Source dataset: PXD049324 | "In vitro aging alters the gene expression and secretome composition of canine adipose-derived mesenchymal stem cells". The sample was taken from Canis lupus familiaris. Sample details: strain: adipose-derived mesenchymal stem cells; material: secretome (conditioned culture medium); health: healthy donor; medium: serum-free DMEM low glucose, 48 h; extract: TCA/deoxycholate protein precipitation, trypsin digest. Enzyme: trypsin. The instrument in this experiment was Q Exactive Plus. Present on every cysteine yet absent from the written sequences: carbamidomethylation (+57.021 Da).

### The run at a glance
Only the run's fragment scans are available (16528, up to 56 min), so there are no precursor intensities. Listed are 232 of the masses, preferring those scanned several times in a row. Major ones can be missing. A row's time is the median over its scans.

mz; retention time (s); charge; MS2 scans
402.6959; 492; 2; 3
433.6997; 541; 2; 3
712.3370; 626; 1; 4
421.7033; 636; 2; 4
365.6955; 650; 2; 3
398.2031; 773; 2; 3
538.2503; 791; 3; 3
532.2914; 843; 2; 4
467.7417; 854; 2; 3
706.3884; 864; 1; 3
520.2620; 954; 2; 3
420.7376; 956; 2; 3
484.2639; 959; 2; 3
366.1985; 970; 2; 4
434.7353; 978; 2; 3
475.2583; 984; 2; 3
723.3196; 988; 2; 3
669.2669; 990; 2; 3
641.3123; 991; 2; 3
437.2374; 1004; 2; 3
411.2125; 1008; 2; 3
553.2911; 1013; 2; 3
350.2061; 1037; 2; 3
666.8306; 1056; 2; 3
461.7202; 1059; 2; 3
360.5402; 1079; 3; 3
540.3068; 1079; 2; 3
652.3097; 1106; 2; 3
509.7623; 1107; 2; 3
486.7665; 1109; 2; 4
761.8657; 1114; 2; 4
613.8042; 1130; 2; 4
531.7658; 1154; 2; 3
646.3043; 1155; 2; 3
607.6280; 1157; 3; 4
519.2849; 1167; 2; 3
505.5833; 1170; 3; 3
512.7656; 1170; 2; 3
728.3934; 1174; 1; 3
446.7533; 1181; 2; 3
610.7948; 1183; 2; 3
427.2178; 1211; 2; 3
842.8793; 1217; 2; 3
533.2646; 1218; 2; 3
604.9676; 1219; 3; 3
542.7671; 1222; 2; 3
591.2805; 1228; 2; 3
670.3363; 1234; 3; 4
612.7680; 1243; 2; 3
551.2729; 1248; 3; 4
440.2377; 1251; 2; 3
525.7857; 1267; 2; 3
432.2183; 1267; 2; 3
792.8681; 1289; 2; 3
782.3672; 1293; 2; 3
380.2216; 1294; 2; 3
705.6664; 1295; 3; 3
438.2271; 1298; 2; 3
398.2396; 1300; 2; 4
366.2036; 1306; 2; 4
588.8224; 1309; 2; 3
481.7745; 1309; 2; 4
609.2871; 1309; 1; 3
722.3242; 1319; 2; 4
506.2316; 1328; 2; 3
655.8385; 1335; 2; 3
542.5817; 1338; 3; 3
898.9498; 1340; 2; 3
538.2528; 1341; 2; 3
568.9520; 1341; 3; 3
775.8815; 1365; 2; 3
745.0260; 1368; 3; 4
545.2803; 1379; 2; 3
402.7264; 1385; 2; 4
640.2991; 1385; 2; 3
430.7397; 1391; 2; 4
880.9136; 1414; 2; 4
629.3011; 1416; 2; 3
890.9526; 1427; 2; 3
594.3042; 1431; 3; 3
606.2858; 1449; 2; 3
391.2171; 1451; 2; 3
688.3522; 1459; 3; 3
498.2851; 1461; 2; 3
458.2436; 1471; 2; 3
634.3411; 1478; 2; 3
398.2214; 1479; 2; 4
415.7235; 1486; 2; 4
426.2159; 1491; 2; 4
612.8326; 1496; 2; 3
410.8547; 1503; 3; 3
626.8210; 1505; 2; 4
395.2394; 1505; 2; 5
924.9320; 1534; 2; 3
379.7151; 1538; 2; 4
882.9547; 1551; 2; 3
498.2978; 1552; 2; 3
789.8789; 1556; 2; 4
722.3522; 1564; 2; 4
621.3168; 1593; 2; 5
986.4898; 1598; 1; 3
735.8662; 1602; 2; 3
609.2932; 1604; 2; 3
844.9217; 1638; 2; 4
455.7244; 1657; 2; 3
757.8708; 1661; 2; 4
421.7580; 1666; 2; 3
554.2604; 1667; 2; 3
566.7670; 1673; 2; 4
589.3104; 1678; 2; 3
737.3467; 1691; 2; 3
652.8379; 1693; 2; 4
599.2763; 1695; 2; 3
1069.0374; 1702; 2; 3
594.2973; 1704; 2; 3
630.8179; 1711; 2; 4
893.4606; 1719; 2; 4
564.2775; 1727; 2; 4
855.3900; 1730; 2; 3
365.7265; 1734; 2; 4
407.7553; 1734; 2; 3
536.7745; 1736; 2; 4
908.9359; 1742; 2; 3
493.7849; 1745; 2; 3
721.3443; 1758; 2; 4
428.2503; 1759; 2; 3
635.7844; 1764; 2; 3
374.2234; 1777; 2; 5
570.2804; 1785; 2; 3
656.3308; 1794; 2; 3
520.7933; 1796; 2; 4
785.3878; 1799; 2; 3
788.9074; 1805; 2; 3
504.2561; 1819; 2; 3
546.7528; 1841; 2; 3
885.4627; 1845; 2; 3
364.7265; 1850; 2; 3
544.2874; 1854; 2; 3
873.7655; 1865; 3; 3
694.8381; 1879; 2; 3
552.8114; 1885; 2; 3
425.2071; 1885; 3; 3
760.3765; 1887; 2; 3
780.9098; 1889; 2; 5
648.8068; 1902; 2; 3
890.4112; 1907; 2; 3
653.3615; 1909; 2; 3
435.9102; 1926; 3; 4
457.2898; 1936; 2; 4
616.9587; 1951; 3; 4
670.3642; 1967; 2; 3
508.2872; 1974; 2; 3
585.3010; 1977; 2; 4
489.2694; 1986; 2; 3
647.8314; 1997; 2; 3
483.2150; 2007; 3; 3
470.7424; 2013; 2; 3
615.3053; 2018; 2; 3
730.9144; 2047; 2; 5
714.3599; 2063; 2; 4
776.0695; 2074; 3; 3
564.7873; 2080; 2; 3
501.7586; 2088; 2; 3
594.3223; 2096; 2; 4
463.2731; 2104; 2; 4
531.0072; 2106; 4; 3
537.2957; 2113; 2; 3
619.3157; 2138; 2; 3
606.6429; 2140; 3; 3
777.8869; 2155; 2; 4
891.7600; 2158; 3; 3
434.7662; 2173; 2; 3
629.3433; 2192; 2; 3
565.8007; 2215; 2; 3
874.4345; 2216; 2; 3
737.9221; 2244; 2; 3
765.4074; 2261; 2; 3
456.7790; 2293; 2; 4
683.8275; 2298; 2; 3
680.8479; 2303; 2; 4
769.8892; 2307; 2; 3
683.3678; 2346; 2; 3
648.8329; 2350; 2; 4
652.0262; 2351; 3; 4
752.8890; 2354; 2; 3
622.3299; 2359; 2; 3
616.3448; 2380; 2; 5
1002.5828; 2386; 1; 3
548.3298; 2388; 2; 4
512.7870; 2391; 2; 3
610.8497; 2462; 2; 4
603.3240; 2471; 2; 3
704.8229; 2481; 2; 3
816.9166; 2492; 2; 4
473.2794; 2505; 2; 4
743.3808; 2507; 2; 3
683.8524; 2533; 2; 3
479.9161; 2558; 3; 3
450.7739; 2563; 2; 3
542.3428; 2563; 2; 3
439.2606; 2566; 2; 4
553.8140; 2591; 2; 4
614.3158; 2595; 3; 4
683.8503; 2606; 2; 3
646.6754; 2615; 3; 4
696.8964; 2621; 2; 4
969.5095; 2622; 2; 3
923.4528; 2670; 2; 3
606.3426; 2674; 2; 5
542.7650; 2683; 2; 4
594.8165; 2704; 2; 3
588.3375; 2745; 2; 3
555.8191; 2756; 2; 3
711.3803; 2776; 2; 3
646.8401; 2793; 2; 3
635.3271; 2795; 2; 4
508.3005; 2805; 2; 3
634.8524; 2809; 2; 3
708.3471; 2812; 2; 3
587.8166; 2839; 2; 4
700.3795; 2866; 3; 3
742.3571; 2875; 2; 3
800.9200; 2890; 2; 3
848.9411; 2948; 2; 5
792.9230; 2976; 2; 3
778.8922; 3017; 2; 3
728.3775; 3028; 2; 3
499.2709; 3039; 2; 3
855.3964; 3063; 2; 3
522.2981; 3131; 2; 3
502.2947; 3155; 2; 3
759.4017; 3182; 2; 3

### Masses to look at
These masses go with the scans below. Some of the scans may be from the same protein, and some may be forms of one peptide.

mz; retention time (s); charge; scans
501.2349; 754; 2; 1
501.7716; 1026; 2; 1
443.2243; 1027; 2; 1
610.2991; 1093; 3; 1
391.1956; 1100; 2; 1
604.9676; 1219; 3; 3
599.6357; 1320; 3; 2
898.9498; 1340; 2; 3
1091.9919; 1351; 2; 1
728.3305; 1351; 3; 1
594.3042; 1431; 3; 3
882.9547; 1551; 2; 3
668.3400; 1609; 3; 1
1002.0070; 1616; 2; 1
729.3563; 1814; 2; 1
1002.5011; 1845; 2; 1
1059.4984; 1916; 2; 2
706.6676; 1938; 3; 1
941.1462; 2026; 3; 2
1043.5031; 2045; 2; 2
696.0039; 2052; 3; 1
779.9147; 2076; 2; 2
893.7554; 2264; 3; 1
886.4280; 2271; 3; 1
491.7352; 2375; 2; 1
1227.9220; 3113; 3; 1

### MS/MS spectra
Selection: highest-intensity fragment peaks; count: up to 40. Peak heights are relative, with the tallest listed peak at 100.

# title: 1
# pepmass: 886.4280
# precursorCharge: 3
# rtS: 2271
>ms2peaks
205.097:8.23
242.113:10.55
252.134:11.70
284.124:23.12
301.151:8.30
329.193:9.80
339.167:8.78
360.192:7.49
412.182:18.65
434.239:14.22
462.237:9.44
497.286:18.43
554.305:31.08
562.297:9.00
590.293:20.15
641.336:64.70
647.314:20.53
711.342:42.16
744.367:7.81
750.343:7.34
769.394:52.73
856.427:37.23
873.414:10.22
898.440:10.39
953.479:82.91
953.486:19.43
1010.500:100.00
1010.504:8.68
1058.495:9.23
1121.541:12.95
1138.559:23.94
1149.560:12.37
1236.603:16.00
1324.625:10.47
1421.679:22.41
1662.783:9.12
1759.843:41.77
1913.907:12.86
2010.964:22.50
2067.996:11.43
What each peak is: y3+ at 329.193, y5+ at 497.286, y6+ at 554.305, y7+ at 641.336, y9+ at 769.394, y10+ at 856.427, y11+ at 953.479, y12+ at 1010.500, y13+ at 1138.559, y15+ at 1324.625, y16+ at 1421.679, y16++ at 711.342, y19+ at 1662.783, y20+ at 1759.843, y22+ at 1913.907, y23+ at 2010.964, y24+ at 2067.996, b2+ at 205.097, b5+ at 462.237, b6+ at 590.293, b7+ at 647.314, b8+ at 744.367, b10+ at 898.440, b13+ at 1149.560, b14+ at 1236.603, y13-NH3+ at 1121.541, a5+ at 434.239, a6+ at 562.297, int PGS at 242.113, int GPP at 252.134, int PGE at 284.124, int PPGS at 339.167, int PGEQ at 412.182
Putative IDs: {"GFSGLQGPPGPPGSPGEQGPSGASGPAGPR": "99%"}
Source protein: Collagen alpha-1(I) chain (COL1A1, Q9XSJ7)

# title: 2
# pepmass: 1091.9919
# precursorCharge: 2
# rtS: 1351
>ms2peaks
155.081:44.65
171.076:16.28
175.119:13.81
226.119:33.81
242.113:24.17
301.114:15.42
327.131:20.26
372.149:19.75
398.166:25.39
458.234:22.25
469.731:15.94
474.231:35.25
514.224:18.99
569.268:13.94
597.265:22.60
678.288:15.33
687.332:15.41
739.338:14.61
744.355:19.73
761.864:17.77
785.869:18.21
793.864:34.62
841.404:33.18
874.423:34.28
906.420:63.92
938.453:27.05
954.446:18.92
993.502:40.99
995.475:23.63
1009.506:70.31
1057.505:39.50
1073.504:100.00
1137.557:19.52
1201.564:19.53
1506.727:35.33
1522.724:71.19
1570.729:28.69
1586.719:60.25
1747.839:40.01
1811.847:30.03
What each peak is: y1+ at 175.119, y4+ at 474.231, y6+ at 678.288, y10+ at 1073.504, y12+ at 1201.564, y16+ at 1586.719, y16++ at 793.864, y19+ at 1811.847, y19++ at 906.420, b4+ at 301.114, b5+ at 372.149, b8+ at 597.265, y10-CH4SO+ at 1009.506, y16-CH4SO+ at 1522.724, y16-CH4SO++ at 761.864, y19-CH4SO+ at 1747.839, y19-CH4SO++ at 874.423, a8+ at 569.268, int GAP at 226.119, int GAP[Oxidation] at 242.113, int P[Oxidation]GSQGA at 514.224
Putative IDs: {"GDAGAPGAP[Oxidation]GSQGAPGLQGM[Oxidation]P[Oxidation]GER": "35%", "something else": "65%"}
Source protein: Collagen alpha-1(I) chain (COL1A1, Q9XSJ7), if the peptide is right

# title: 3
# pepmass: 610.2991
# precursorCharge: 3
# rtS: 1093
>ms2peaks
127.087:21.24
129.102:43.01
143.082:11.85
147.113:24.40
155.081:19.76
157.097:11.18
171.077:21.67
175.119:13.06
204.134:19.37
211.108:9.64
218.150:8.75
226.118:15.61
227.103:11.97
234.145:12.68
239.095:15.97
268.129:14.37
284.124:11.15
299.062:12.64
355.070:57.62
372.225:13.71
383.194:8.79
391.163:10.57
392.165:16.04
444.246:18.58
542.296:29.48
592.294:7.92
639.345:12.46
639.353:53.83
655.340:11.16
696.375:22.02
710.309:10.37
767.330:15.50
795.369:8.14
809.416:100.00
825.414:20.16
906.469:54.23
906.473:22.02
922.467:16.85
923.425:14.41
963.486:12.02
What each peak is: y1+ at 147.113, y2+ at 204.134, y4+ at 372.225, y6+ at 542.296, y7+ at 639.345, y8+ at 696.375, y9+ at 809.416, y10+ at 906.469, y11+ at 963.486, b2+ at 157.097, b4+ at 383.194, b9+ at 795.369, b11+ at 923.425, a2+ at 129.102, int GP-CO at 127.087, int GP[Oxidation]-CO at 143.082, int GP at 155.081, int GP[Oxidation] at 171.077, int PP[Oxidation] at 211.108, int AGP at 226.118, int P[Oxidation]P[Oxidation] at 227.103, int P[Oxidation]GP at 268.129, int GP[Oxidation]P[Oxidation] at 284.124
Putative IDs: {"VGP[Oxidation]P[Oxidation]GPSGNAGPP[Oxidation]GPP[Oxidation]GPAGK": "45%", "VGPP[Oxidation]GP[Oxidation]SGNAGPP[Oxidation]GPP[Oxidation]GPAGK": "25%", "something else": "30%"}
The peaks do not settle the modification site.
Source protein: Collagen alpha-1(I) chain (COL1A1, Q9XSJ7), if the peptide is right

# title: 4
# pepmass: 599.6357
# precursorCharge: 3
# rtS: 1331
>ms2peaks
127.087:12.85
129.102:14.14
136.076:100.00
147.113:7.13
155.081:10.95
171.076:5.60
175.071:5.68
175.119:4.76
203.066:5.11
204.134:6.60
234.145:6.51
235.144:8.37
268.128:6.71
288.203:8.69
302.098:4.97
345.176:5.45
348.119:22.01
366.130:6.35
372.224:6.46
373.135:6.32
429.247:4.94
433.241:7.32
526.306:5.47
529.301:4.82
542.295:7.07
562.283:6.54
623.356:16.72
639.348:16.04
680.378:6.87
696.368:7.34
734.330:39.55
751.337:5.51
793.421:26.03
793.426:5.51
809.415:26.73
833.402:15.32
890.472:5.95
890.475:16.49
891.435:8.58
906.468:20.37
What each peak is: y1+ at 147.113, y2+ at 204.134, y4+ at 372.224, y5+ at 429.247, y6+ at 542.295, y7+ at 639.348, y8+ at 696.368, y9+ at 809.415, y10+ at 906.468, b11+ at 891.435, a2+ at 129.102, int GPP[Oxidation] at 268.128
Putative IDs: {"VGPPGPSGNAGPP[Oxidation]GPP[Oxidation]GPAGK": "30%", "VGPP[Oxidation]GPSGNAGPPGPP[Oxidation]GPAGK": "5%", "something else": "65%"}
The peaks do not settle the modification site.
Source protein: Collagen alpha-1(I) chain (COL1A1, Q9XSJ7), if the peptide is right

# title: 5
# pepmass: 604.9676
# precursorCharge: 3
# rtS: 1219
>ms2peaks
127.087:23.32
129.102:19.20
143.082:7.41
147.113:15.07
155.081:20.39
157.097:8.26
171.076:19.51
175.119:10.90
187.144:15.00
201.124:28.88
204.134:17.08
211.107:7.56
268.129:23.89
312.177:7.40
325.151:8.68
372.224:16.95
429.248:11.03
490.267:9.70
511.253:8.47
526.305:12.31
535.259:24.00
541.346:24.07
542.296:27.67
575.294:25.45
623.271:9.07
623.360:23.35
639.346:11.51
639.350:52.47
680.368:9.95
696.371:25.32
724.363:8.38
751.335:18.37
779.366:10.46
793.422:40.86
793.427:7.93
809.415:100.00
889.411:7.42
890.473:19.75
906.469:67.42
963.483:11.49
What each peak is: y1+ at 147.113, y2+ at 204.134, y4+ at 372.224, y5+ at 429.248, y6+ at 542.296, y7+ at 639.346, y8+ at 696.371, y9+ at 809.415, y10+ at 906.469, y11+ at 963.483, b2+ at 157.097, b9+ at 779.366, b11-H2O+ at 889.411, a2+ at 129.102, int GP-CO at 127.087, int P[Oxidation]G-CO at 143.082, int GP at 155.081, int P[Oxidation]G at 171.076, int PP[Oxidation] at 211.107, int GPP[Oxidation] at 268.129, int GPP[Oxidation]G at 325.151
Putative IDs: {"VGPP[Oxidation]GPSGNAGPP[Oxidation]GPP[Oxidation]GPAGK": "60%", "something else": "40%"}
Source protein: Collagen alpha-1(I) chain (COL1A1, Q9XSJ7), if the peptide is right

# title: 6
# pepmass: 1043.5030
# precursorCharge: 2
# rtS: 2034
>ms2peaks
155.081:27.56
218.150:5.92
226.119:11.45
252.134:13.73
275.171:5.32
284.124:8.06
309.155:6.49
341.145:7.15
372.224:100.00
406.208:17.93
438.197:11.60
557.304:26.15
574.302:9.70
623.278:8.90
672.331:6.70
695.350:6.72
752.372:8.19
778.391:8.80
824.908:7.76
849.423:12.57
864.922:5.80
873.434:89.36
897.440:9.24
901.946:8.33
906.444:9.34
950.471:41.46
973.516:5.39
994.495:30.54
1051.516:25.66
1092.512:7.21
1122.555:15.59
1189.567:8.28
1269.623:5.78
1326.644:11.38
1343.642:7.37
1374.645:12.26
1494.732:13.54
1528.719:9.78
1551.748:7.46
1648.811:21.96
What each peak is: y2+ at 218.150, y3+ at 275.171, y4+ at 372.224, y6+ at 557.304, y7+ at 672.331, y10+ at 897.440, y11+ at 994.495, y12+ at 1051.516, y13+ at 1122.555, y14+ at 1269.623, y15+ at 1326.644, y17+ at 1494.732, y18+ at 1551.748, y19+ at 1648.811, y19++ at 824.908, y20++ at 873.434, y21++ at 901.946, y22++ at 950.471, b3+ at 284.124, b4+ at 341.145, b5+ at 438.197, b13+ at 1092.512, b14+ at 1189.567, b16+ at 1343.642, y20-NH3++ at 864.922, int PG at 155.081, int QP at 226.119, int PGP at 252.134, int GPPG at 309.155, int PGPPG at 406.208
Putative IDs: {"GEPGPPGPAGFAGPPGADGQPGAK": "99%"}
Source protein: Collagen alpha-1(I) chain (COL1A1, Q9XSJ7)

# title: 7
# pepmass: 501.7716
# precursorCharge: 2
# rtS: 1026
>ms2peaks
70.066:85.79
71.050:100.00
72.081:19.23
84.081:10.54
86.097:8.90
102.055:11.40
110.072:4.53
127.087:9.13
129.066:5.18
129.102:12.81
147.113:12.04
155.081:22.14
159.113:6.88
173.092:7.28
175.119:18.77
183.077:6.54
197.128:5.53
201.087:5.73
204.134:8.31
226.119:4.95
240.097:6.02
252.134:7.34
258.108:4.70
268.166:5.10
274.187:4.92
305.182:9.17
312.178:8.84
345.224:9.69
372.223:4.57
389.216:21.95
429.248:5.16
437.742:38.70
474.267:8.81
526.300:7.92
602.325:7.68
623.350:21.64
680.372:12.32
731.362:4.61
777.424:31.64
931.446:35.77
What each peak is: y1+ at 147.113, y2+ at 204.134, y4+ at 372.223, y5+ at 429.248, y6+ at 526.300, y7+ at 623.350, y7++ at 312.178, y8+ at 680.372, y9+ at 777.424, y9++ at 389.216, y10++ at 437.742, b2+ at 129.066, b3+ at 226.119, y1-H2O+ at 129.102, int GP-CO at 127.087, int GP at 155.081, int GPP at 252.134, imm. P at 70.066, imm. K-NH3 at 84.081
Putative IDs: {"AGPPGPPGPAGK": "99%"}
Source protein: Collagen alpha-1(I) chain (COL1A1, Q9XSJ7)

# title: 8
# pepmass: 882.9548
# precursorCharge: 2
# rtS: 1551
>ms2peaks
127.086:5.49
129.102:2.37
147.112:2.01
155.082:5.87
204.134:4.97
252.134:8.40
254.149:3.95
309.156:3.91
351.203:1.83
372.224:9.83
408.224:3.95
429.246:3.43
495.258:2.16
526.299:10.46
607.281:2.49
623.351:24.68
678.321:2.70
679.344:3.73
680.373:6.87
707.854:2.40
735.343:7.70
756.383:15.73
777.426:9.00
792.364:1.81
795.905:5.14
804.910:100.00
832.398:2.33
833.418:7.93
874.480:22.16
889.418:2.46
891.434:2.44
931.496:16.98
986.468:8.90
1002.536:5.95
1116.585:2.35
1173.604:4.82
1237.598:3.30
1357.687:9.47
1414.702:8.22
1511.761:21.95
Relative to scan 7, the neutral mass is about 762.37 Da heavier. Recurring here: that scan's y1+, y2+, y4+, y5+, y6+, y7+, y8+ and y9+. Moved by the same mass: scan 7's b2+ to 891.434 (b11+ here).
What each peak is: y1+ at 147.112, y2+ at 204.134, y4+ at 372.224, y5+ at 429.246, y6+ at 526.299, y7+ at 623.351, y8+ at 680.373, y9+ at 777.426, y10+ at 874.480, y11+ at 931.496, y12+ at 1002.536, y13+ at 1116.585, y14+ at 1173.604, y16+ at 1357.687, y16++ at 679.344, y17+ at 1414.702, y17++ at 707.854, y18+ at 1511.761, y18++ at 756.383, y19++ at 804.910, y20++ at 833.418, b3+ at 254.149, b4+ at 351.203, b5+ at 408.224, b11+ at 891.434, y19-H2O++ at 795.905, a2+ at 129.102, int GP-CO at 127.086, int GP at 155.082, int GPP at 252.134, int GPPG at 309.156
Putative IDs: {"VGPPGPSGNAGPPGPPGPAGK": "99%"}
Source protein: Collagen alpha-1(I) chain (COL1A1, Q9XSJ7)

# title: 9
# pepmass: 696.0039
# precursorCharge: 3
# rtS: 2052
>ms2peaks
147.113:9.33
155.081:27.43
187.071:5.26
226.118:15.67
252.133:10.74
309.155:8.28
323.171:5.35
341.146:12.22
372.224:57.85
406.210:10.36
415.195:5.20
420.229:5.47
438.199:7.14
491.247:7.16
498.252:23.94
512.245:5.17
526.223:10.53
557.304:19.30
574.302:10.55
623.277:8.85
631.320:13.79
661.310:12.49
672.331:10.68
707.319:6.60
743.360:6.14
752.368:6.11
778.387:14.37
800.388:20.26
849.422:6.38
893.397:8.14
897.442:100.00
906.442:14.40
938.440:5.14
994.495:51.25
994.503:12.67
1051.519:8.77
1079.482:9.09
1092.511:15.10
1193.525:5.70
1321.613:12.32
Same neutral mass as scan 6, in a different charge state and at about the same time. Recurring here: that scan's b5+, b13+, y4+, y6+, y7+, y10+, y11+ and y12+.
What each peak is: y1+ at 147.113, y4+ at 372.224, y6+ at 557.304, y7+ at 672.331, y9+ at 800.388, y10+ at 897.442, y11+ at 994.495, y12+ at 1051.519, b2+ at 187.071, b4+ at 341.146, b5+ at 438.199, b13+ at 1092.511, int PG at 155.081, int QP at 226.118, int PGP at 252.133, int GPPG at 309.155, int PGPA at 323.171, int PGPPG at 406.210, int PGADGQ at 526.223
Putative IDs: {"GEPGPPGPAGFAGPPGADGQPGAK": "99%"}
Source protein: Collagen alpha-1(I) chain (COL1A1, Q9XSJ7)

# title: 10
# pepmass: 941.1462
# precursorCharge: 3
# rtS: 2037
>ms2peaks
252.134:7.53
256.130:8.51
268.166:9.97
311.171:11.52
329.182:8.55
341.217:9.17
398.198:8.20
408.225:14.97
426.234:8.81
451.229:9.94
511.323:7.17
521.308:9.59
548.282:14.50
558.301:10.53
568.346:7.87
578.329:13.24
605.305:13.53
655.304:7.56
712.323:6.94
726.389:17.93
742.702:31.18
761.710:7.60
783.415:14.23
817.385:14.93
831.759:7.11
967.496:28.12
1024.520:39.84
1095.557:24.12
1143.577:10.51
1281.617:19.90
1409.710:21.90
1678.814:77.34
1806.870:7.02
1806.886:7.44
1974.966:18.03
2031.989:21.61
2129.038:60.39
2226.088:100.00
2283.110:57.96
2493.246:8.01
What each peak is: y6+ at 558.301, y8+ at 726.389, y9+ at 783.415, y11+ at 967.496, y12+ at 1024.520, y13+ at 1095.557, y13++ at 548.282, y15+ at 1281.617, y16+ at 1409.710, y19+ at 1678.814, y21+ at 1806.870, y23+ at 1974.966, y24+ at 2031.989, y25+ at 2129.038, y26+ at 2226.088, y27+ at 2283.110, y29+ at 2493.246, b4+ at 329.182, b5+ at 426.234, b4-H2O+ at 311.171, b5-H2O+ at 408.225, b6-H2O+ at 521.308, b7-H2O+ at 578.329, int GPP at 252.134, int TGP at 256.130, int GPI at 268.166, int PGPAGA at 451.229
Putative IDs: {"GLTGPIGPPGPAGAPGDKGEAGPSGPAGPTGAR": "99%"}
Source protein: Collagen alpha-1(I) chain (COL1A1, Q9XSJ7)

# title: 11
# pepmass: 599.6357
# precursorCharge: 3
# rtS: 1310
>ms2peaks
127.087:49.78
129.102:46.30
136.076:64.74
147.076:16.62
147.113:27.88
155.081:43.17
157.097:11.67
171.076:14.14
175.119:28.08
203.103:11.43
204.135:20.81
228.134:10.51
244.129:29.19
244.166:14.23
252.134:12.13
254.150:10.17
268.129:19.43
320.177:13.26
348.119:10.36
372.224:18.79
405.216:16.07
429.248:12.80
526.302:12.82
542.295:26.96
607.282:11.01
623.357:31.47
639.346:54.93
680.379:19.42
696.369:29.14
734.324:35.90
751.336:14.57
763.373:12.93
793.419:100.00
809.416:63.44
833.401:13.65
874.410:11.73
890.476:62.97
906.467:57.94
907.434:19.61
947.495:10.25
What each peak is: y1+ at 147.113, y2+ at 204.135, y4+ at 372.224, y5+ at 429.248, y6+ at 542.295, y7+ at 639.346, y7++ at 320.177, y8+ at 696.369, y9+ at 793.419, y10+ at 890.476, y11+ at 947.495, b2+ at 157.097, b3+ at 254.150, b11+ at 907.434, y18-H2O++ at 763.373, a2+ at 129.102, int GP-CO at 127.087, int GP at 155.081, int P[Oxidation]G at 171.076, int GPP at 252.134, int GPP[Oxidation] at 268.129
Putative IDs: {"VGPP[Oxidation]GPSGNAGPPGPP[Oxidation]GPAGK": "40%", "VGPPGPSGNAGPP[Oxidation]GPP[Oxidation]GPAGK": "20%", "something else": "40%"}
The peaks do not settle the modification site.
Source protein: Collagen alpha-1(I) chain (COL1A1, Q9XSJ7), if the peptide is right

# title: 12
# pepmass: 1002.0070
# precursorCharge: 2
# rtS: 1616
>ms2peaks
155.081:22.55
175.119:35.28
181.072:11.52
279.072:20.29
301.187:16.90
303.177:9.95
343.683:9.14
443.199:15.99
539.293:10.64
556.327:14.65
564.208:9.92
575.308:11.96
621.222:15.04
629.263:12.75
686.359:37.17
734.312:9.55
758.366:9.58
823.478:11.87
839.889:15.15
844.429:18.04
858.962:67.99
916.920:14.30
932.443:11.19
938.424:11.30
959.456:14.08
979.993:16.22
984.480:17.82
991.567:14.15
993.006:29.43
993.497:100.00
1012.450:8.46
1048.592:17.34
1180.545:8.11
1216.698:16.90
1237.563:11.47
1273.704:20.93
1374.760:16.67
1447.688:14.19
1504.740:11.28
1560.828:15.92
What each peak is: y1+ at 175.119, y3+ at 303.177, y6+ at 556.327, y9+ at 823.478, y11+ at 991.567, y12+ at 1048.592, y14+ at 1216.698, y15+ at 1273.704, y16+ at 1374.760, y18+ at 1560.828, y19++ at 858.962, b4+ at 443.199, b6+ at 629.263, b11+ at 1012.450, b13+ at 1180.545, b14+ at 1237.563, b16+ at 1447.688, b17+ at 1504.740, y6-NH3+ at 539.293, precursor-H2O++ at 993.006, precursor-NH3++ at 993.497, int GP at 155.081
Putative IDs: {"NGDRGETGPAGPAGPIGPVGAR": "99%"}
Source protein: Collagen alpha-1(I) chain (COL1A1, Q9XSJ7)

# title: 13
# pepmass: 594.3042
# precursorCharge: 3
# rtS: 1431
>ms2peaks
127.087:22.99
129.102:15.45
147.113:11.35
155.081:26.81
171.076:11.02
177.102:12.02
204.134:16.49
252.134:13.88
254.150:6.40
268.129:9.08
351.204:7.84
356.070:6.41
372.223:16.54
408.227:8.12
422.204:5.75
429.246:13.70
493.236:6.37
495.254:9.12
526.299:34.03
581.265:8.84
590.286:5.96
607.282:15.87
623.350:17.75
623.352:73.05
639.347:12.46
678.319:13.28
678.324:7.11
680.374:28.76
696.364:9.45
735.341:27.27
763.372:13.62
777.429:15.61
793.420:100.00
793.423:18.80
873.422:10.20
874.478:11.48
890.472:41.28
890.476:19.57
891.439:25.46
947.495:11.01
Compared with scan 8, the neutral mass is about 16.00 Da heavier. The peaks in common include that scan's b11+, y1+, y2+, y4+, y5+, y6+, y7+ and y8+. Moved by the same mass: scan 8's y9+ to 793.420, y10+ to 890.472, y11+ to 947.495.
What each peak is: y1+ at 147.113, y2+ at 204.134, y4+ at 372.223, y5+ at 429.246, y6+ at 526.299, y7+ at 623.352, y8+ at 680.374, y9+ at 793.420, y10+ at 890.472, y11+ at 947.495, b3+ at 254.150, b4+ at 351.204, b5+ at 408.227, b9+ at 763.372, b11+ at 891.439, b11-H2O+ at 873.422, a2+ at 129.102, int GP-CO at 127.087, int GP at 155.081, int P[Oxidation]G at 171.076, int GPP at 252.134, int GPP[Oxidation] at 268.129, int P[Oxidation]GPPG at 422.204
Putative IDs: {"VGPPGPSGNAGPP[Oxidation]GPPGPAGK": "70%", "something else": "30%"}
Source protein: Collagen alpha-1(I) chain (COL1A1, Q9XSJ7), if the peptide is right

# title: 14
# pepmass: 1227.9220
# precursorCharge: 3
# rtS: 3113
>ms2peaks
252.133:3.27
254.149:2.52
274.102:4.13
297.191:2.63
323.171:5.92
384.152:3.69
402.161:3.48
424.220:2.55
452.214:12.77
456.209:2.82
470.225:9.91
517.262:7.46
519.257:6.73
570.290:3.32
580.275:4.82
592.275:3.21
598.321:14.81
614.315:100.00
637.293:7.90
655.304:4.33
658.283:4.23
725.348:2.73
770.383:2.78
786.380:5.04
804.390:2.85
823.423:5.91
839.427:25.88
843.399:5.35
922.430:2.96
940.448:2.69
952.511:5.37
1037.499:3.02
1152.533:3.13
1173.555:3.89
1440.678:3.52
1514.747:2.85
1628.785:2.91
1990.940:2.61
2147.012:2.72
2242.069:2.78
What each peak is: y4+ at 517.262, y5+ at 614.315, y7+ at 839.427, y8+ at 952.511, y18+ at 1990.940, y21+ at 2242.069, b3+ at 274.102, b5+ at 402.161, b8+ at 655.304, b11+ at 922.430, b14+ at 1173.555, b17+ at 1440.678, y6-NH3+ at 725.348, b5-H2O+ at 384.152, b7-H2O+ at 580.275, b8-H2O+ at 637.293, int GPP at 252.133, int GPV at 254.149, int PQP at 323.171, int PP[Oxidation]GPPG at 519.257
Putative IDs: {"TGDAGPVGPP[Oxidation]GPPGPP[Oxidation]GPPGPPSGGFDFSFLPQPP[Oxidation]QEK": "30%", "something else": "70%"}
Source protein: Collagen alpha-1(I) chain (COL1A1, Q9XSJ7), if the peptide is right

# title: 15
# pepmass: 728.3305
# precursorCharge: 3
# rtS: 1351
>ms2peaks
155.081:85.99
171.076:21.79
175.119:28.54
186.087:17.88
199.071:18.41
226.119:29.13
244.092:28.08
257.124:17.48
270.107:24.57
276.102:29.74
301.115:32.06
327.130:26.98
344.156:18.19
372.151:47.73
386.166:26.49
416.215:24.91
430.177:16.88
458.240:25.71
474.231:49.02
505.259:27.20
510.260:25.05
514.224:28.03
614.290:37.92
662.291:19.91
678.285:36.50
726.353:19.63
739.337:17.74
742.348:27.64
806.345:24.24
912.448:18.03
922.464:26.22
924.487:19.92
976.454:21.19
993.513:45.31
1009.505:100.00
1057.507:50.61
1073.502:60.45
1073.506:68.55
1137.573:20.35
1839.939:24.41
What each peak is: y1+ at 175.119, y4+ at 474.231, y6+ at 678.285, y7+ at 806.345, y9+ at 976.454, y10+ at 1073.506, b3+ at 244.092, b4+ at 301.115, b5+ at 372.151, y3-NH3+ at 344.156, y6-CH4SO+ at 614.290, y7-CH4SO+ at 742.348, y9-CH4SO+ at 912.448, y10-CH4SO+ at 1009.505, int GAP at 226.119, int QGA at 257.124, int P[Oxidation]GSQ at 386.166, int P[Oxidation]GSQGA at 514.224
Putative IDs: {"GDAGAPGAP[Oxidation]GSQGAPGLQGM[Oxidation]P[Oxidation]GER": "20%", "GDAGAP[Oxidation]GAPGSQGAPGLQGM[Oxidation]P[Oxidation]GER": "15%", "something else": "65%"}
The peaks do not settle the modification site.
Source protein: Collagen alpha-1(I) chain (COL1A1, Q9XSJ7), if the peptide is right

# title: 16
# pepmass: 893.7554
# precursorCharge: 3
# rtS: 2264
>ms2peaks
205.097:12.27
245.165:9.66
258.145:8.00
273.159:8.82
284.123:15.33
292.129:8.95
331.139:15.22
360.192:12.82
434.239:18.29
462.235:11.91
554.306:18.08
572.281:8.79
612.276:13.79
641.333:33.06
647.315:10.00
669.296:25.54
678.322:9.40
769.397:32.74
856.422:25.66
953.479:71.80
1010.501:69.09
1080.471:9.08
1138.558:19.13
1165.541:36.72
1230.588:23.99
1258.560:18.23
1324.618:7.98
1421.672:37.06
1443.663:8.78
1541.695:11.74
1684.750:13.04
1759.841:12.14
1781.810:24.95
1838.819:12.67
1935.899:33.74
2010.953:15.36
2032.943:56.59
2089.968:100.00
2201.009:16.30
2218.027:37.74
What each peak is: no ion series assigned
Putative IDs: not identified

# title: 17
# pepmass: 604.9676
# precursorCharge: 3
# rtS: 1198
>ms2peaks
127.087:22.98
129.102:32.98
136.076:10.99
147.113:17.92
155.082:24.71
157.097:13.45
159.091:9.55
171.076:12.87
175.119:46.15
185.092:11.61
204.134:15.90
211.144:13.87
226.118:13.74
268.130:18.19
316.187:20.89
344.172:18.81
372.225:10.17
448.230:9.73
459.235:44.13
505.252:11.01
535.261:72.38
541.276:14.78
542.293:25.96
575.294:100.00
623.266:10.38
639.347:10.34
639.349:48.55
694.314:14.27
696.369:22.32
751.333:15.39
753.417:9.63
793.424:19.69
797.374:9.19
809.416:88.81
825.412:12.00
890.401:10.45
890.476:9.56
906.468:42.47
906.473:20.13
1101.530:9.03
What each peak is: y1+ at 147.113, y2+ at 204.134, y4+ at 372.225, y6+ at 542.293, y7+ at 639.347, y8+ at 696.369, y9+ at 809.416, y10+ at 906.468, b2+ at 157.097, b11-NH3+ at 890.401, a2+ at 129.102, int AGP at 226.118, int GPP[Oxidation] at 268.130
Putative IDs: {"VGPP[Oxidation]GPSGNAGPP[Oxidation]GPP[Oxidation]GPAGK": "35%", "something else": "65%"}
Source protein: Collagen alpha-1(I) chain (COL1A1, Q9XSJ7), if the peptide is right

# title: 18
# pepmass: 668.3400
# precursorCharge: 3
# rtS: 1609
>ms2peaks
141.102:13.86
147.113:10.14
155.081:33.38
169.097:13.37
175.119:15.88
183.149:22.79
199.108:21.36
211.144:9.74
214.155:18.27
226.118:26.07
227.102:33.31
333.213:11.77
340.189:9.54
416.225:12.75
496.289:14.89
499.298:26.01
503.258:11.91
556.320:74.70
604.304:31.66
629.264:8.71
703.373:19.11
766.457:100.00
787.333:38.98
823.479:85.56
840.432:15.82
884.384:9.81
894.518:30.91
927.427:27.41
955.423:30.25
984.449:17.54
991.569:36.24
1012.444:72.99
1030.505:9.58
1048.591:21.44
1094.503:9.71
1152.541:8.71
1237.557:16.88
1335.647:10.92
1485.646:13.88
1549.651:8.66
The same neutral mass as scan 12, at another charge and at about the same time. The peaks in common include scan 12's b6+, b11+, b14+, y1+, y6+, y9+, y11+ and y12+.
What each peak is: y1+ at 175.119, y5+ at 499.298, y6+ at 556.320, y8+ at 766.457, y9+ at 823.479, y10+ at 894.518, y11+ at 991.569, y11++ at 496.289, y12+ at 1048.591, b6+ at 629.264, b8+ at 787.333, b9+ at 884.384, b10+ at 955.423, b11+ at 1012.444, b14+ at 1237.557, a10+ at 927.427, a11+ at 984.449, int PA-CO at 141.102, int GP at 155.081, int PA at 169.097, int GPA at 226.118
Putative IDs: {"NGDRGETGPAGPAGPIGPVGAR": "99%"}
Source protein: Collagen alpha-1(I) chain (COL1A1, Q9XSJ7)
Probably co-isolated: IPEIDSSDM[Oxidation]SAHVTSPSGR (3+, m/z 667.98): b2+ at 211.144, b3+ at 340.189, y4+ at 416.225, y5+ at 503.258, y6+ at 604.304, y7+ at 703.373, y8+ at 840.432, y15+ at 1549.651

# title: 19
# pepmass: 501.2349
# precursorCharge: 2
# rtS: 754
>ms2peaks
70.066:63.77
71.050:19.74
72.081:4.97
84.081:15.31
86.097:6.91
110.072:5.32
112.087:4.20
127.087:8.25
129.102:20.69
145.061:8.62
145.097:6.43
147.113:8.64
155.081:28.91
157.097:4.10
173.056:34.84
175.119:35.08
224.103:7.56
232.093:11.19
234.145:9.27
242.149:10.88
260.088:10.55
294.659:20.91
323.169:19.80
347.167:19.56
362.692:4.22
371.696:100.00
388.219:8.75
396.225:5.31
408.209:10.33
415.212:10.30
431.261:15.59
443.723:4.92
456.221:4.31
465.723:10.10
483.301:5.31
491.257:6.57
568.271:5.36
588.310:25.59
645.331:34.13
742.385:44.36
What each peak is: y1+ at 175.119, y3+ at 347.167, y5+ at 588.310, y5++ at 294.659, y6+ at 645.331, y6++ at 323.169, y7+ at 742.385, y7++ at 371.696, y8++ at 415.212, y9++ at 443.723, b2+ at 173.056, b3+ at 260.088, y7-H2O++ at 362.692, a2+ at 145.061, a3+ at 232.093, int PG-CO at 127.087, int PG at 155.081, int P[Oxidation]K at 242.149, int PGP[Oxidation]K at 396.225, int PGP[Oxidation]KGD at 568.271, imm. P at 70.066, imm. K-NH3 at 84.081, imm. R-NH3 at 112.087
Putative IDs: {"DGSPGP[Oxidation]KGDR": "70%", "something else": "30%"}
Source protein: Collagen alpha-1(I) chain (COL1A1, Q9XSJ7), if the peptide is right

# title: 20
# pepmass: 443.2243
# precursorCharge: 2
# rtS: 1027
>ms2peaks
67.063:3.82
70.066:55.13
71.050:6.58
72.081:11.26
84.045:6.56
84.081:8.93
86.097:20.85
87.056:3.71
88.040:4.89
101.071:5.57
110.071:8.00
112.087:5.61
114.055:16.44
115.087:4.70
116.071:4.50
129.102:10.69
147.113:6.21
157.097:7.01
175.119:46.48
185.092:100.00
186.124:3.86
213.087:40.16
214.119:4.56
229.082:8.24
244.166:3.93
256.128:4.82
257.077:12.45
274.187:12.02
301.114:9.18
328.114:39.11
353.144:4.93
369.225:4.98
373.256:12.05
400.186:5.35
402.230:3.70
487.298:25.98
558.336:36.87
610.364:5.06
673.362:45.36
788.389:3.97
What each peak is: y1+ at 175.119, y2+ at 274.187, y3+ at 373.256, y4+ at 487.298, y5+ at 558.336, y6+ at 673.362, y7+ at 788.389, b2+ at 213.087, b3+ at 328.114, a1+ at 70.066, a2+ at 185.092, int NV-CO at 186.124, int NV at 214.119, int DAN at 301.114, imm. V at 72.081, imm. N at 87.056, imm. D at 88.040, imm. R-NH3 at 112.087
Putative IDs: {"[Delta:H(2)C(2)]-ADDANVVR": "90%"}
Source protein: Collagen alpha-1(I) chain (COL1A1, Q9XSJ7)

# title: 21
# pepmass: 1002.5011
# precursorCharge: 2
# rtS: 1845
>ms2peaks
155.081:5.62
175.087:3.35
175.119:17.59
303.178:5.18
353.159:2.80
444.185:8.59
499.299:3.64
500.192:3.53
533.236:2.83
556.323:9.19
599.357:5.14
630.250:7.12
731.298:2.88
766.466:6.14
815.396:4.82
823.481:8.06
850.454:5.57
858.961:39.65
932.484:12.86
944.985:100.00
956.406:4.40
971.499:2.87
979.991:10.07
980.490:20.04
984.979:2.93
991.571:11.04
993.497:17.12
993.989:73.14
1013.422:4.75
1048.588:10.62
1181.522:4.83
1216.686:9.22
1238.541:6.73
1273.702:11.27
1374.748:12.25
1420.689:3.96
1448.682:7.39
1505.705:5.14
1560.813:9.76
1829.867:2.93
Against scan 12, this peptide measures about 0.99 Da heavier. Recurring here: that scan's y9+, y11+, y12+, y14+, y15+, y16+, y18+ and y19++. Moved by the same mass: scan 12's b4+ to 444.185, b6+ to 630.250, b11+ to 1013.422, b13+ to 1181.522, b14+ to 1238.541.
What each peak is: y1+ at 175.119, y3+ at 303.178, y5+ at 499.299, y6+ at 556.323, y8+ at 766.466, y9+ at 823.481, y11+ at 991.571, y12+ at 1048.588, y14+ at 1216.686, y15+ at 1273.702, y16+ at 1374.748, y18+ at 1560.813, y19++ at 858.961, y21++ at 944.985, b4+ at 444.185, b6+ at 630.250, b7+ at 731.298, b10+ at 956.406, b11+ at 1013.422, b13+ at 1181.522, b14+ at 1238.541, b16+ at 1448.682, b17+ at 1505.705, b21+ at 1829.867, y19-NH3++ at 850.454, a16+ at 1420.689, precursor-H2O++ at 993.497, precursor-NH3++ at 993.989, int GP at 155.081
Putative IDs: {"N[Deamidated]GDRGETGPAGPAGPIGPVGAR": "99%"}
Source protein: Collagen alpha-1(I) chain (COL1A1, Q9XSJ7)

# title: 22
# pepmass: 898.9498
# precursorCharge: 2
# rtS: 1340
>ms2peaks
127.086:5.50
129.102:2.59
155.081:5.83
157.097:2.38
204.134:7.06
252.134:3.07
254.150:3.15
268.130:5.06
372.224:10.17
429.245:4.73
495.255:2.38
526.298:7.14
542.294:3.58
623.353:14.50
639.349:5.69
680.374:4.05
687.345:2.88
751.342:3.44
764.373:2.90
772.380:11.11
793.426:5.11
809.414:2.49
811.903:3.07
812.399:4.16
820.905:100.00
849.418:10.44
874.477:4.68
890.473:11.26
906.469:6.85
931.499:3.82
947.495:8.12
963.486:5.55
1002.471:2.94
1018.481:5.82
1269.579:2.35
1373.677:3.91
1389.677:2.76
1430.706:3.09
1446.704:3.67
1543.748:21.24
Relative to scan 8, the neutral mass is about 31.99 Da heavier. The peaks in common include scan 8's b3+, y2+, y4+, y5+, y6+, y7+ and y8+. Moved by the same mass, divided by the ion's charge: that scan's y18+ to 1543.748, y18++ to 772.380, y19++ to 820.905, y20++ to 849.418.
What each peak is: y2+ at 204.134, y4+ at 372.224, y5+ at 429.245, y6+ at 526.298, y7+ at 623.353, y8+ at 680.374, y9+ at 793.426, y10+ at 890.473, y11+ at 947.495, y16+ at 1373.677, y16++ at 687.345, y17+ at 1430.706, y18+ at 1543.748, y18++ at 772.380, y19++ at 820.905, y20++ at 849.418, b2+ at 157.097, b3+ at 254.150, y19-H2O++ at 811.903, y19-NH3++ at 812.399, a2+ at 129.102, int GP-CO at 127.086, int GP at 155.081, int GPP at 252.134, int GPP[Oxidation] at 268.130
Putative IDs: {"VGPP[Oxidation]GPSGNAGPP[Oxidation]GPPGPAGK": "70%", "something else": "30%"}
Source protein: Collagen alpha-1(I) chain (COL1A1, Q9XSJ7), if the peptide is right

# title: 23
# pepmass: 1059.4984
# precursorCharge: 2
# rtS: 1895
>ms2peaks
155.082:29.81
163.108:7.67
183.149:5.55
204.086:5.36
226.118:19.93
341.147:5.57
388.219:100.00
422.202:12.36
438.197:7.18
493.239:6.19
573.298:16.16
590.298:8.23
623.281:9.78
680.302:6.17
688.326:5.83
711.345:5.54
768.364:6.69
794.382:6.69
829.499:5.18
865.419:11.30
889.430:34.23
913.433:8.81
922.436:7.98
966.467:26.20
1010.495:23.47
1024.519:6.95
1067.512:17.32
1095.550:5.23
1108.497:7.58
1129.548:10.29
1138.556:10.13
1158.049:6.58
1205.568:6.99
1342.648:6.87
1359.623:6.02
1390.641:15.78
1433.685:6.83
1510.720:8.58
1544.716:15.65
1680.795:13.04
Compared with scan 6, the neutral mass is about 31.99 Da heavier. Shared peaks include scan 6's b4+ and b5+. Shifted by that mass, divided by the ion's charge: scan 6's y19+ to 1680.795, y20++ to 889.430, y22++ to 966.467.
What each peak is: y4+ at 388.219, y6+ at 573.298, y7+ at 688.326, y10+ at 913.433, y11+ at 1010.495, y12+ at 1067.512, y13+ at 1138.556, y15+ at 1342.648, y17+ at 1510.720, y19+ at 1680.795, y20++ at 889.430, y22++ at 966.467, b4+ at 341.147, b5+ at 438.197, b13+ at 1108.497, b14+ at 1205.568, b16+ at 1359.623, int PG at 155.082, int GPA at 226.118, int PGPP[Oxidation]G at 422.202, int PP[Oxidation]GPAG at 493.239
Putative IDs: {"GEPGPP[Oxidation]GPAGFAGPPGADGQP[Oxidation]GAK": "70%", "something else": "30%"}
Source protein: Collagen alpha-1(I) chain (COL1A1, Q9XSJ7), if the peptide is right

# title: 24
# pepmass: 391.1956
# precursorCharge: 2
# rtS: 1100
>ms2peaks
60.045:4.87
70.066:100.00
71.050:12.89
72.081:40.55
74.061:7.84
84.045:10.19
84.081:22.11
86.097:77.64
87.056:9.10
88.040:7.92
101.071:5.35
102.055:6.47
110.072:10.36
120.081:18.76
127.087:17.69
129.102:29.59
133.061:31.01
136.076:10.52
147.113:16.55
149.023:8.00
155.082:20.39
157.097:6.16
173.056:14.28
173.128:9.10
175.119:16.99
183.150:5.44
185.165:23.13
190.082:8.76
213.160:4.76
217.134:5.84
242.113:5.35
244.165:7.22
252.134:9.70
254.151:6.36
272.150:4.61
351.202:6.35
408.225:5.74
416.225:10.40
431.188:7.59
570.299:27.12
Compared with scan 8, the neutral mass is about 983.52 Da lighter. Recurring here: that scan's b3+, b4+ and b5+. Moved by the same mass: that scan's y13+ to 133.061 (y1+ here), y14+ to 190.082 (y2+ here), y17+ to 431.188 (y5+ here).
What each peak is: y1+ at 133.061, y2+ at 190.082, y5+ at 431.188, b2+ at 157.097, b3+ at 254.151, b4+ at 351.202, b5+ at 408.225, y2-NH3+ at 173.056, a2+ at 129.102, int GPS at 242.113, int GPP at 252.134, imm. S at 60.045, imm. P at 70.066, imm. V at 72.081, imm. N at 87.056
Putative IDs: {"VGPPGPSGN": "99%"}
Source protein: Collagen alpha-1(I) chain (COL1A1, Q9XSJ7)

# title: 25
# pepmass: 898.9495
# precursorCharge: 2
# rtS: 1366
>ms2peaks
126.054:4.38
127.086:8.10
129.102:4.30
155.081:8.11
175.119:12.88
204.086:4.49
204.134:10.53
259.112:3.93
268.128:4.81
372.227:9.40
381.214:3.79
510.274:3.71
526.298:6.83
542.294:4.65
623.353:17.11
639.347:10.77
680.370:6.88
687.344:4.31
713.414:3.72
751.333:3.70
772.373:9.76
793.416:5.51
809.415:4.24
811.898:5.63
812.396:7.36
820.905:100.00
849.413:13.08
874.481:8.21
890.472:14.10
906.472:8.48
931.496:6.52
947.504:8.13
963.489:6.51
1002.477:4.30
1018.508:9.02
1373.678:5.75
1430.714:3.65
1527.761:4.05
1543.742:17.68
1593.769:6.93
What each peak is: no ion series assigned
Putative IDs: no confident match

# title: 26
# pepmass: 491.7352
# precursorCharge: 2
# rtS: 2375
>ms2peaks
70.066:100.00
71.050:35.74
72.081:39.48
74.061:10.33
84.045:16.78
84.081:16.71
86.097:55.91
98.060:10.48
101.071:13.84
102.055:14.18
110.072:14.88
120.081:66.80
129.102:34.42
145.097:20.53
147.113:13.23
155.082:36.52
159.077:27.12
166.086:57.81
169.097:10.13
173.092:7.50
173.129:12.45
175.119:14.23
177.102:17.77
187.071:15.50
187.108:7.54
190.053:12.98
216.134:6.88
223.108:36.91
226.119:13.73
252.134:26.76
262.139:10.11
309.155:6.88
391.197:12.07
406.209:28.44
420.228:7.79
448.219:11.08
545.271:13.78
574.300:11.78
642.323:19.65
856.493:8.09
Against scan 6, this peptide measures about 1103.54 Da lighter. Moved by the same mass: that scan's y14+ to 166.086 (y1+ here), y15+ to 223.108 (y2+ here), y17+ to 391.197 (y4+ here), y18+ to 448.219 (y5+ here), y19+ to 545.271 (y6+ here).
What each peak is: y1+ at 166.086, y2+ at 223.108, y4+ at 391.197, y5+ at 448.219, y6+ at 545.271, y7+ at 642.323, b2+ at 187.071, a2+ at 159.077, int PG at 155.082, int PA at 169.097, int GPA at 226.119, int PGP at 252.134, int GPPG at 309.155, int PGPPG at 406.209, imm. P at 70.066, imm. E-H2O at 84.045, imm. E at 102.055, imm. F at 120.081
Putative IDs: {"GEPGPPGPAGF": "99%"}
Source protein: Collagen alpha-1(I) chain (COL1A1, Q9XSJ7)

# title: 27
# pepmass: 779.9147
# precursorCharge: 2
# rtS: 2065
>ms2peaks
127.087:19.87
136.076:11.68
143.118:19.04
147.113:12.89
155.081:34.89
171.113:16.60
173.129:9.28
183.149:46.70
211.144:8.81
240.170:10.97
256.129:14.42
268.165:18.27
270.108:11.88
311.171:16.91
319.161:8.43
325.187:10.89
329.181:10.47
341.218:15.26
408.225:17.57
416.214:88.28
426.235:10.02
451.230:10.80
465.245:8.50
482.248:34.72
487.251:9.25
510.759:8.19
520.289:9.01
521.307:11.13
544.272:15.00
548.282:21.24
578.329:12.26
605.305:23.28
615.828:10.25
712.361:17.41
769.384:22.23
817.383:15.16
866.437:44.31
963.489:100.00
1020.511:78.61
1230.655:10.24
Relative to scan 10, this peptide measures about 1262.60 Da lighter. The peaks in common include that scan's b4+ and b5+. Shifted by that mass: scan 10's y16+ to 147.113 (y1+ here), y19+ to 416.214 (y4+ here), y21+ to 544.272 (y6+ here), y23+ to 712.361 (y8+ here), y24+ to 769.384 (y9+ here).
What each peak is: y1+ at 147.113, y3+ at 319.161, y4+ at 416.214, y5+ at 487.251, y6+ at 544.272, y8+ at 712.361, y9+ at 769.384, y10+ at 866.437, y11+ at 963.489, y11++ at 482.248, y12+ at 1020.511, y12++ at 510.759, y14+ at 1230.655, y14++ at 615.828, b2+ at 171.113, b4+ at 329.181, b5+ at 426.235, b4-H2O+ at 311.171, b5-H2O+ at 408.225, b6-H2O+ at 521.307, b7-H2O+ at 578.329, a2+ at 143.118, int GP-CO at 127.087, int GP at 155.081, int PI-CO at 183.149, int PI at 211.144, int TGP at 256.129, int GPI at 268.165, int PGD at 270.108, int GPIG at 325.187, int PGPAGA at 451.230
Putative IDs: {"GLTGPIGPPGPAGAPGDK": "99%"}
Source protein: Collagen alpha-1(I) chain (COL1A1, Q9XSJ7)

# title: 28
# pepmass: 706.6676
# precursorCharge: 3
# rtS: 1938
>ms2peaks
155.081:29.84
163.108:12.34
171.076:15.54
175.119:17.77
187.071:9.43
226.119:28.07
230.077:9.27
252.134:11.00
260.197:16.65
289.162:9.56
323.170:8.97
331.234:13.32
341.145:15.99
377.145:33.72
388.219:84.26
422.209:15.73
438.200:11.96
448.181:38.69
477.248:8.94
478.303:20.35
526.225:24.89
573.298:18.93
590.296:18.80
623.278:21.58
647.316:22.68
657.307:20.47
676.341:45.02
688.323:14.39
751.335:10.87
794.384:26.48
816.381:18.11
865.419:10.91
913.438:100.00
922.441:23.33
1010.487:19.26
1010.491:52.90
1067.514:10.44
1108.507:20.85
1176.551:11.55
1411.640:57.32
What each peak is: y4+ at 388.219, y6+ at 573.298, y7+ at 688.323, y9+ at 816.381, y10+ at 913.438, y11+ at 1010.491, y12+ at 1067.514, b2+ at 187.071, b4+ at 341.145, b5+ at 438.200, b13+ at 1108.507, int GPA at 226.119, int PGP at 252.134, int AGPP at 323.170, int PGADGQ at 526.225
Putative IDs: {"GEPGPP[Oxidation]GPAGFAGPPGADGQP[Oxidation]GAK": "35%", "something else": "65%"}
Source protein: Collagen alpha-1(I) chain (COL1A1, Q9XSJ7), if the peptide is right

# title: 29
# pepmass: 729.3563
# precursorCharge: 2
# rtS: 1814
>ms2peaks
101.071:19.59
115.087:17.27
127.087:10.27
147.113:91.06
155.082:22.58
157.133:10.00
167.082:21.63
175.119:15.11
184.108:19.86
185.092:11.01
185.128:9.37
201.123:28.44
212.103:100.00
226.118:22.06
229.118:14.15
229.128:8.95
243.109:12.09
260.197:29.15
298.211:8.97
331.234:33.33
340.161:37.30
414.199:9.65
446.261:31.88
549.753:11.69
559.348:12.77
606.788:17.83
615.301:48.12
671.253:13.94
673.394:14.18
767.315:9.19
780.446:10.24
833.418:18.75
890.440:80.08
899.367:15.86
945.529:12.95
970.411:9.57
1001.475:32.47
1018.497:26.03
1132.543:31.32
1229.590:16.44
What each peak is: y1+ at 147.113, y2+ at 260.197, y3+ at 331.234, y4+ at 446.261, y5+ at 559.348, y6+ at 673.394, y7+ at 833.418, y8+ at 890.440, y9+ at 1018.497, y10+ at 1132.543, y11+ at 1229.590, y11++ at 615.301, b2+ at 229.118, b8+ at 899.367, y9-NH3+ at 1001.475, y11-NH3++ at 606.788, b7-H2O+ at 767.315, a2+ at 201.123, int AI-CO at 157.133, int PN-CO at 184.108, int AI at 185.128, int PN at 212.103, int NQ at 243.109, int PNQ at 340.161, int NLDA at 414.199, int PNQGCN at 671.253, imm. Q at 101.071
Putative IDs: {"IDPNQGCNLDAIK": "99%"}
Source protein: Collagen alpha-1(I) chain (COL1A1, Q9XSJ7)

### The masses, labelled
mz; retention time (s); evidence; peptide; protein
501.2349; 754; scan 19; DGSPGP[Oxidation]KGDR (uncertain); COL1A1, if the peptide is right
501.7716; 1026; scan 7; AGPPGPPGPAGK; COL1A1
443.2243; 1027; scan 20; [Delta:H(2)C(2)]-ADDANVVR; COL1A1
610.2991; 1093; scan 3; VGP[Oxidation]P[Oxidation]GPSGNAGPP[Oxidation]GPP[Oxidation]GPAGK (only a guess); COL1A1, if the peptide is right
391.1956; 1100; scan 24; VGPPGPSGN; COL1A1
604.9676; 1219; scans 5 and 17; VGPP[Oxidation]GPSGNAGPP[Oxidation]GPP[Oxidation]GPAGK (uncertain); COL1A1, if the peptide is right
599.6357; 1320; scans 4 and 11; VGPP[Oxidation]GPSGNAGPPGPP[Oxidation]GPAGK (only a guess); COL1A1, if the peptide is right
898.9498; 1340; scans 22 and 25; VGPP[Oxidation]GPSGNAGPP[Oxidation]GPPGPAGK (uncertain); COL1A1, if the peptide is right
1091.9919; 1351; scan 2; GDAGAPGAP[Oxidation]GSQGAPGLQGM[Oxidation]P[Oxidation]GER (only a guess); COL1A1, if the peptide is right
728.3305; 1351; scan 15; GDAGAPGAP[Oxidation]GSQGAPGLQGM[Oxidation]P[Oxidation]GER (only a guess); COL1A1, if the peptide is right
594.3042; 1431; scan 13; VGPPGPSGNAGPP[Oxidation]GPPGPAGK (uncertain); COL1A1, if the peptide is right
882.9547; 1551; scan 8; VGPPGPSGNAGPPGPPGPAGK; COL1A1
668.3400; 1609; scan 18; NGDRGETGPAGPAGPIGPVGAR; COL1A1
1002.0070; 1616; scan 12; NGDRGETGPAGPAGPIGPVGAR; COL1A1
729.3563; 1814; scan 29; IDPNQGCNLDAIK; COL1A1
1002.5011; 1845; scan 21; N[Deamidated]GDRGETGPAGPAGPIGPVGAR; COL1A1
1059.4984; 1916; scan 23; GEPGPP[Oxidation]GPAGFAGPPGADGQP[Oxidation]GAK (uncertain); COL1A1, if the peptide is right
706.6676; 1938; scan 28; GEPGPP[Oxidation]GPAGFAGPPGADGQP[Oxidation]GAK (only a guess); COL1A1, if the peptide is right
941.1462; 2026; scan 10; GLTGPIGPPGPAGAPGDKGEAGPSGPAGPTGAR; COL1A1
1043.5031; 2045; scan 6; GEPGPPGPAGFAGPPGADGQPGAK; COL1A1
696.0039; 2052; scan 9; GEPGPPGPAGFAGPPGADGQPGAK; COL1A1
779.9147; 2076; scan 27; GLTGPIGPPGPAGAPGDK; COL1A1
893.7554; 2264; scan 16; unlabelled; -
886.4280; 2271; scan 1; GFSGLQGPPGPPGSPGEQGPSGASGPAGPR; COL1A1
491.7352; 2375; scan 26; GEPGPPGPAGF; COL1A1
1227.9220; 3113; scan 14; TGDAGPVGPP[Oxidation]GPPGPP[Oxidation]GPPGPPSGGFDFSFLPQPP[Oxidation]QEK (only a guess); COL1A1, if the peptide is right

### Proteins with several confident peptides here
- Scans 1, 6, 7, 8, 9, 10, 12, 18, 20, 21, 24, 26, 27 and 29: 11 peptides of Collagen alpha-1(I) chain (COL1A1, Q9XSJ7). These scans cover residues 760-792, 799-822, 879-899, 1059-1080, 1108-1137, 1214-1221 and 1272-1284 of its 1460 residues. Scans 2, 3, 4, 5, 11, 13, 14, 15, 17, 19, 22, 23 and 28 may belong here too.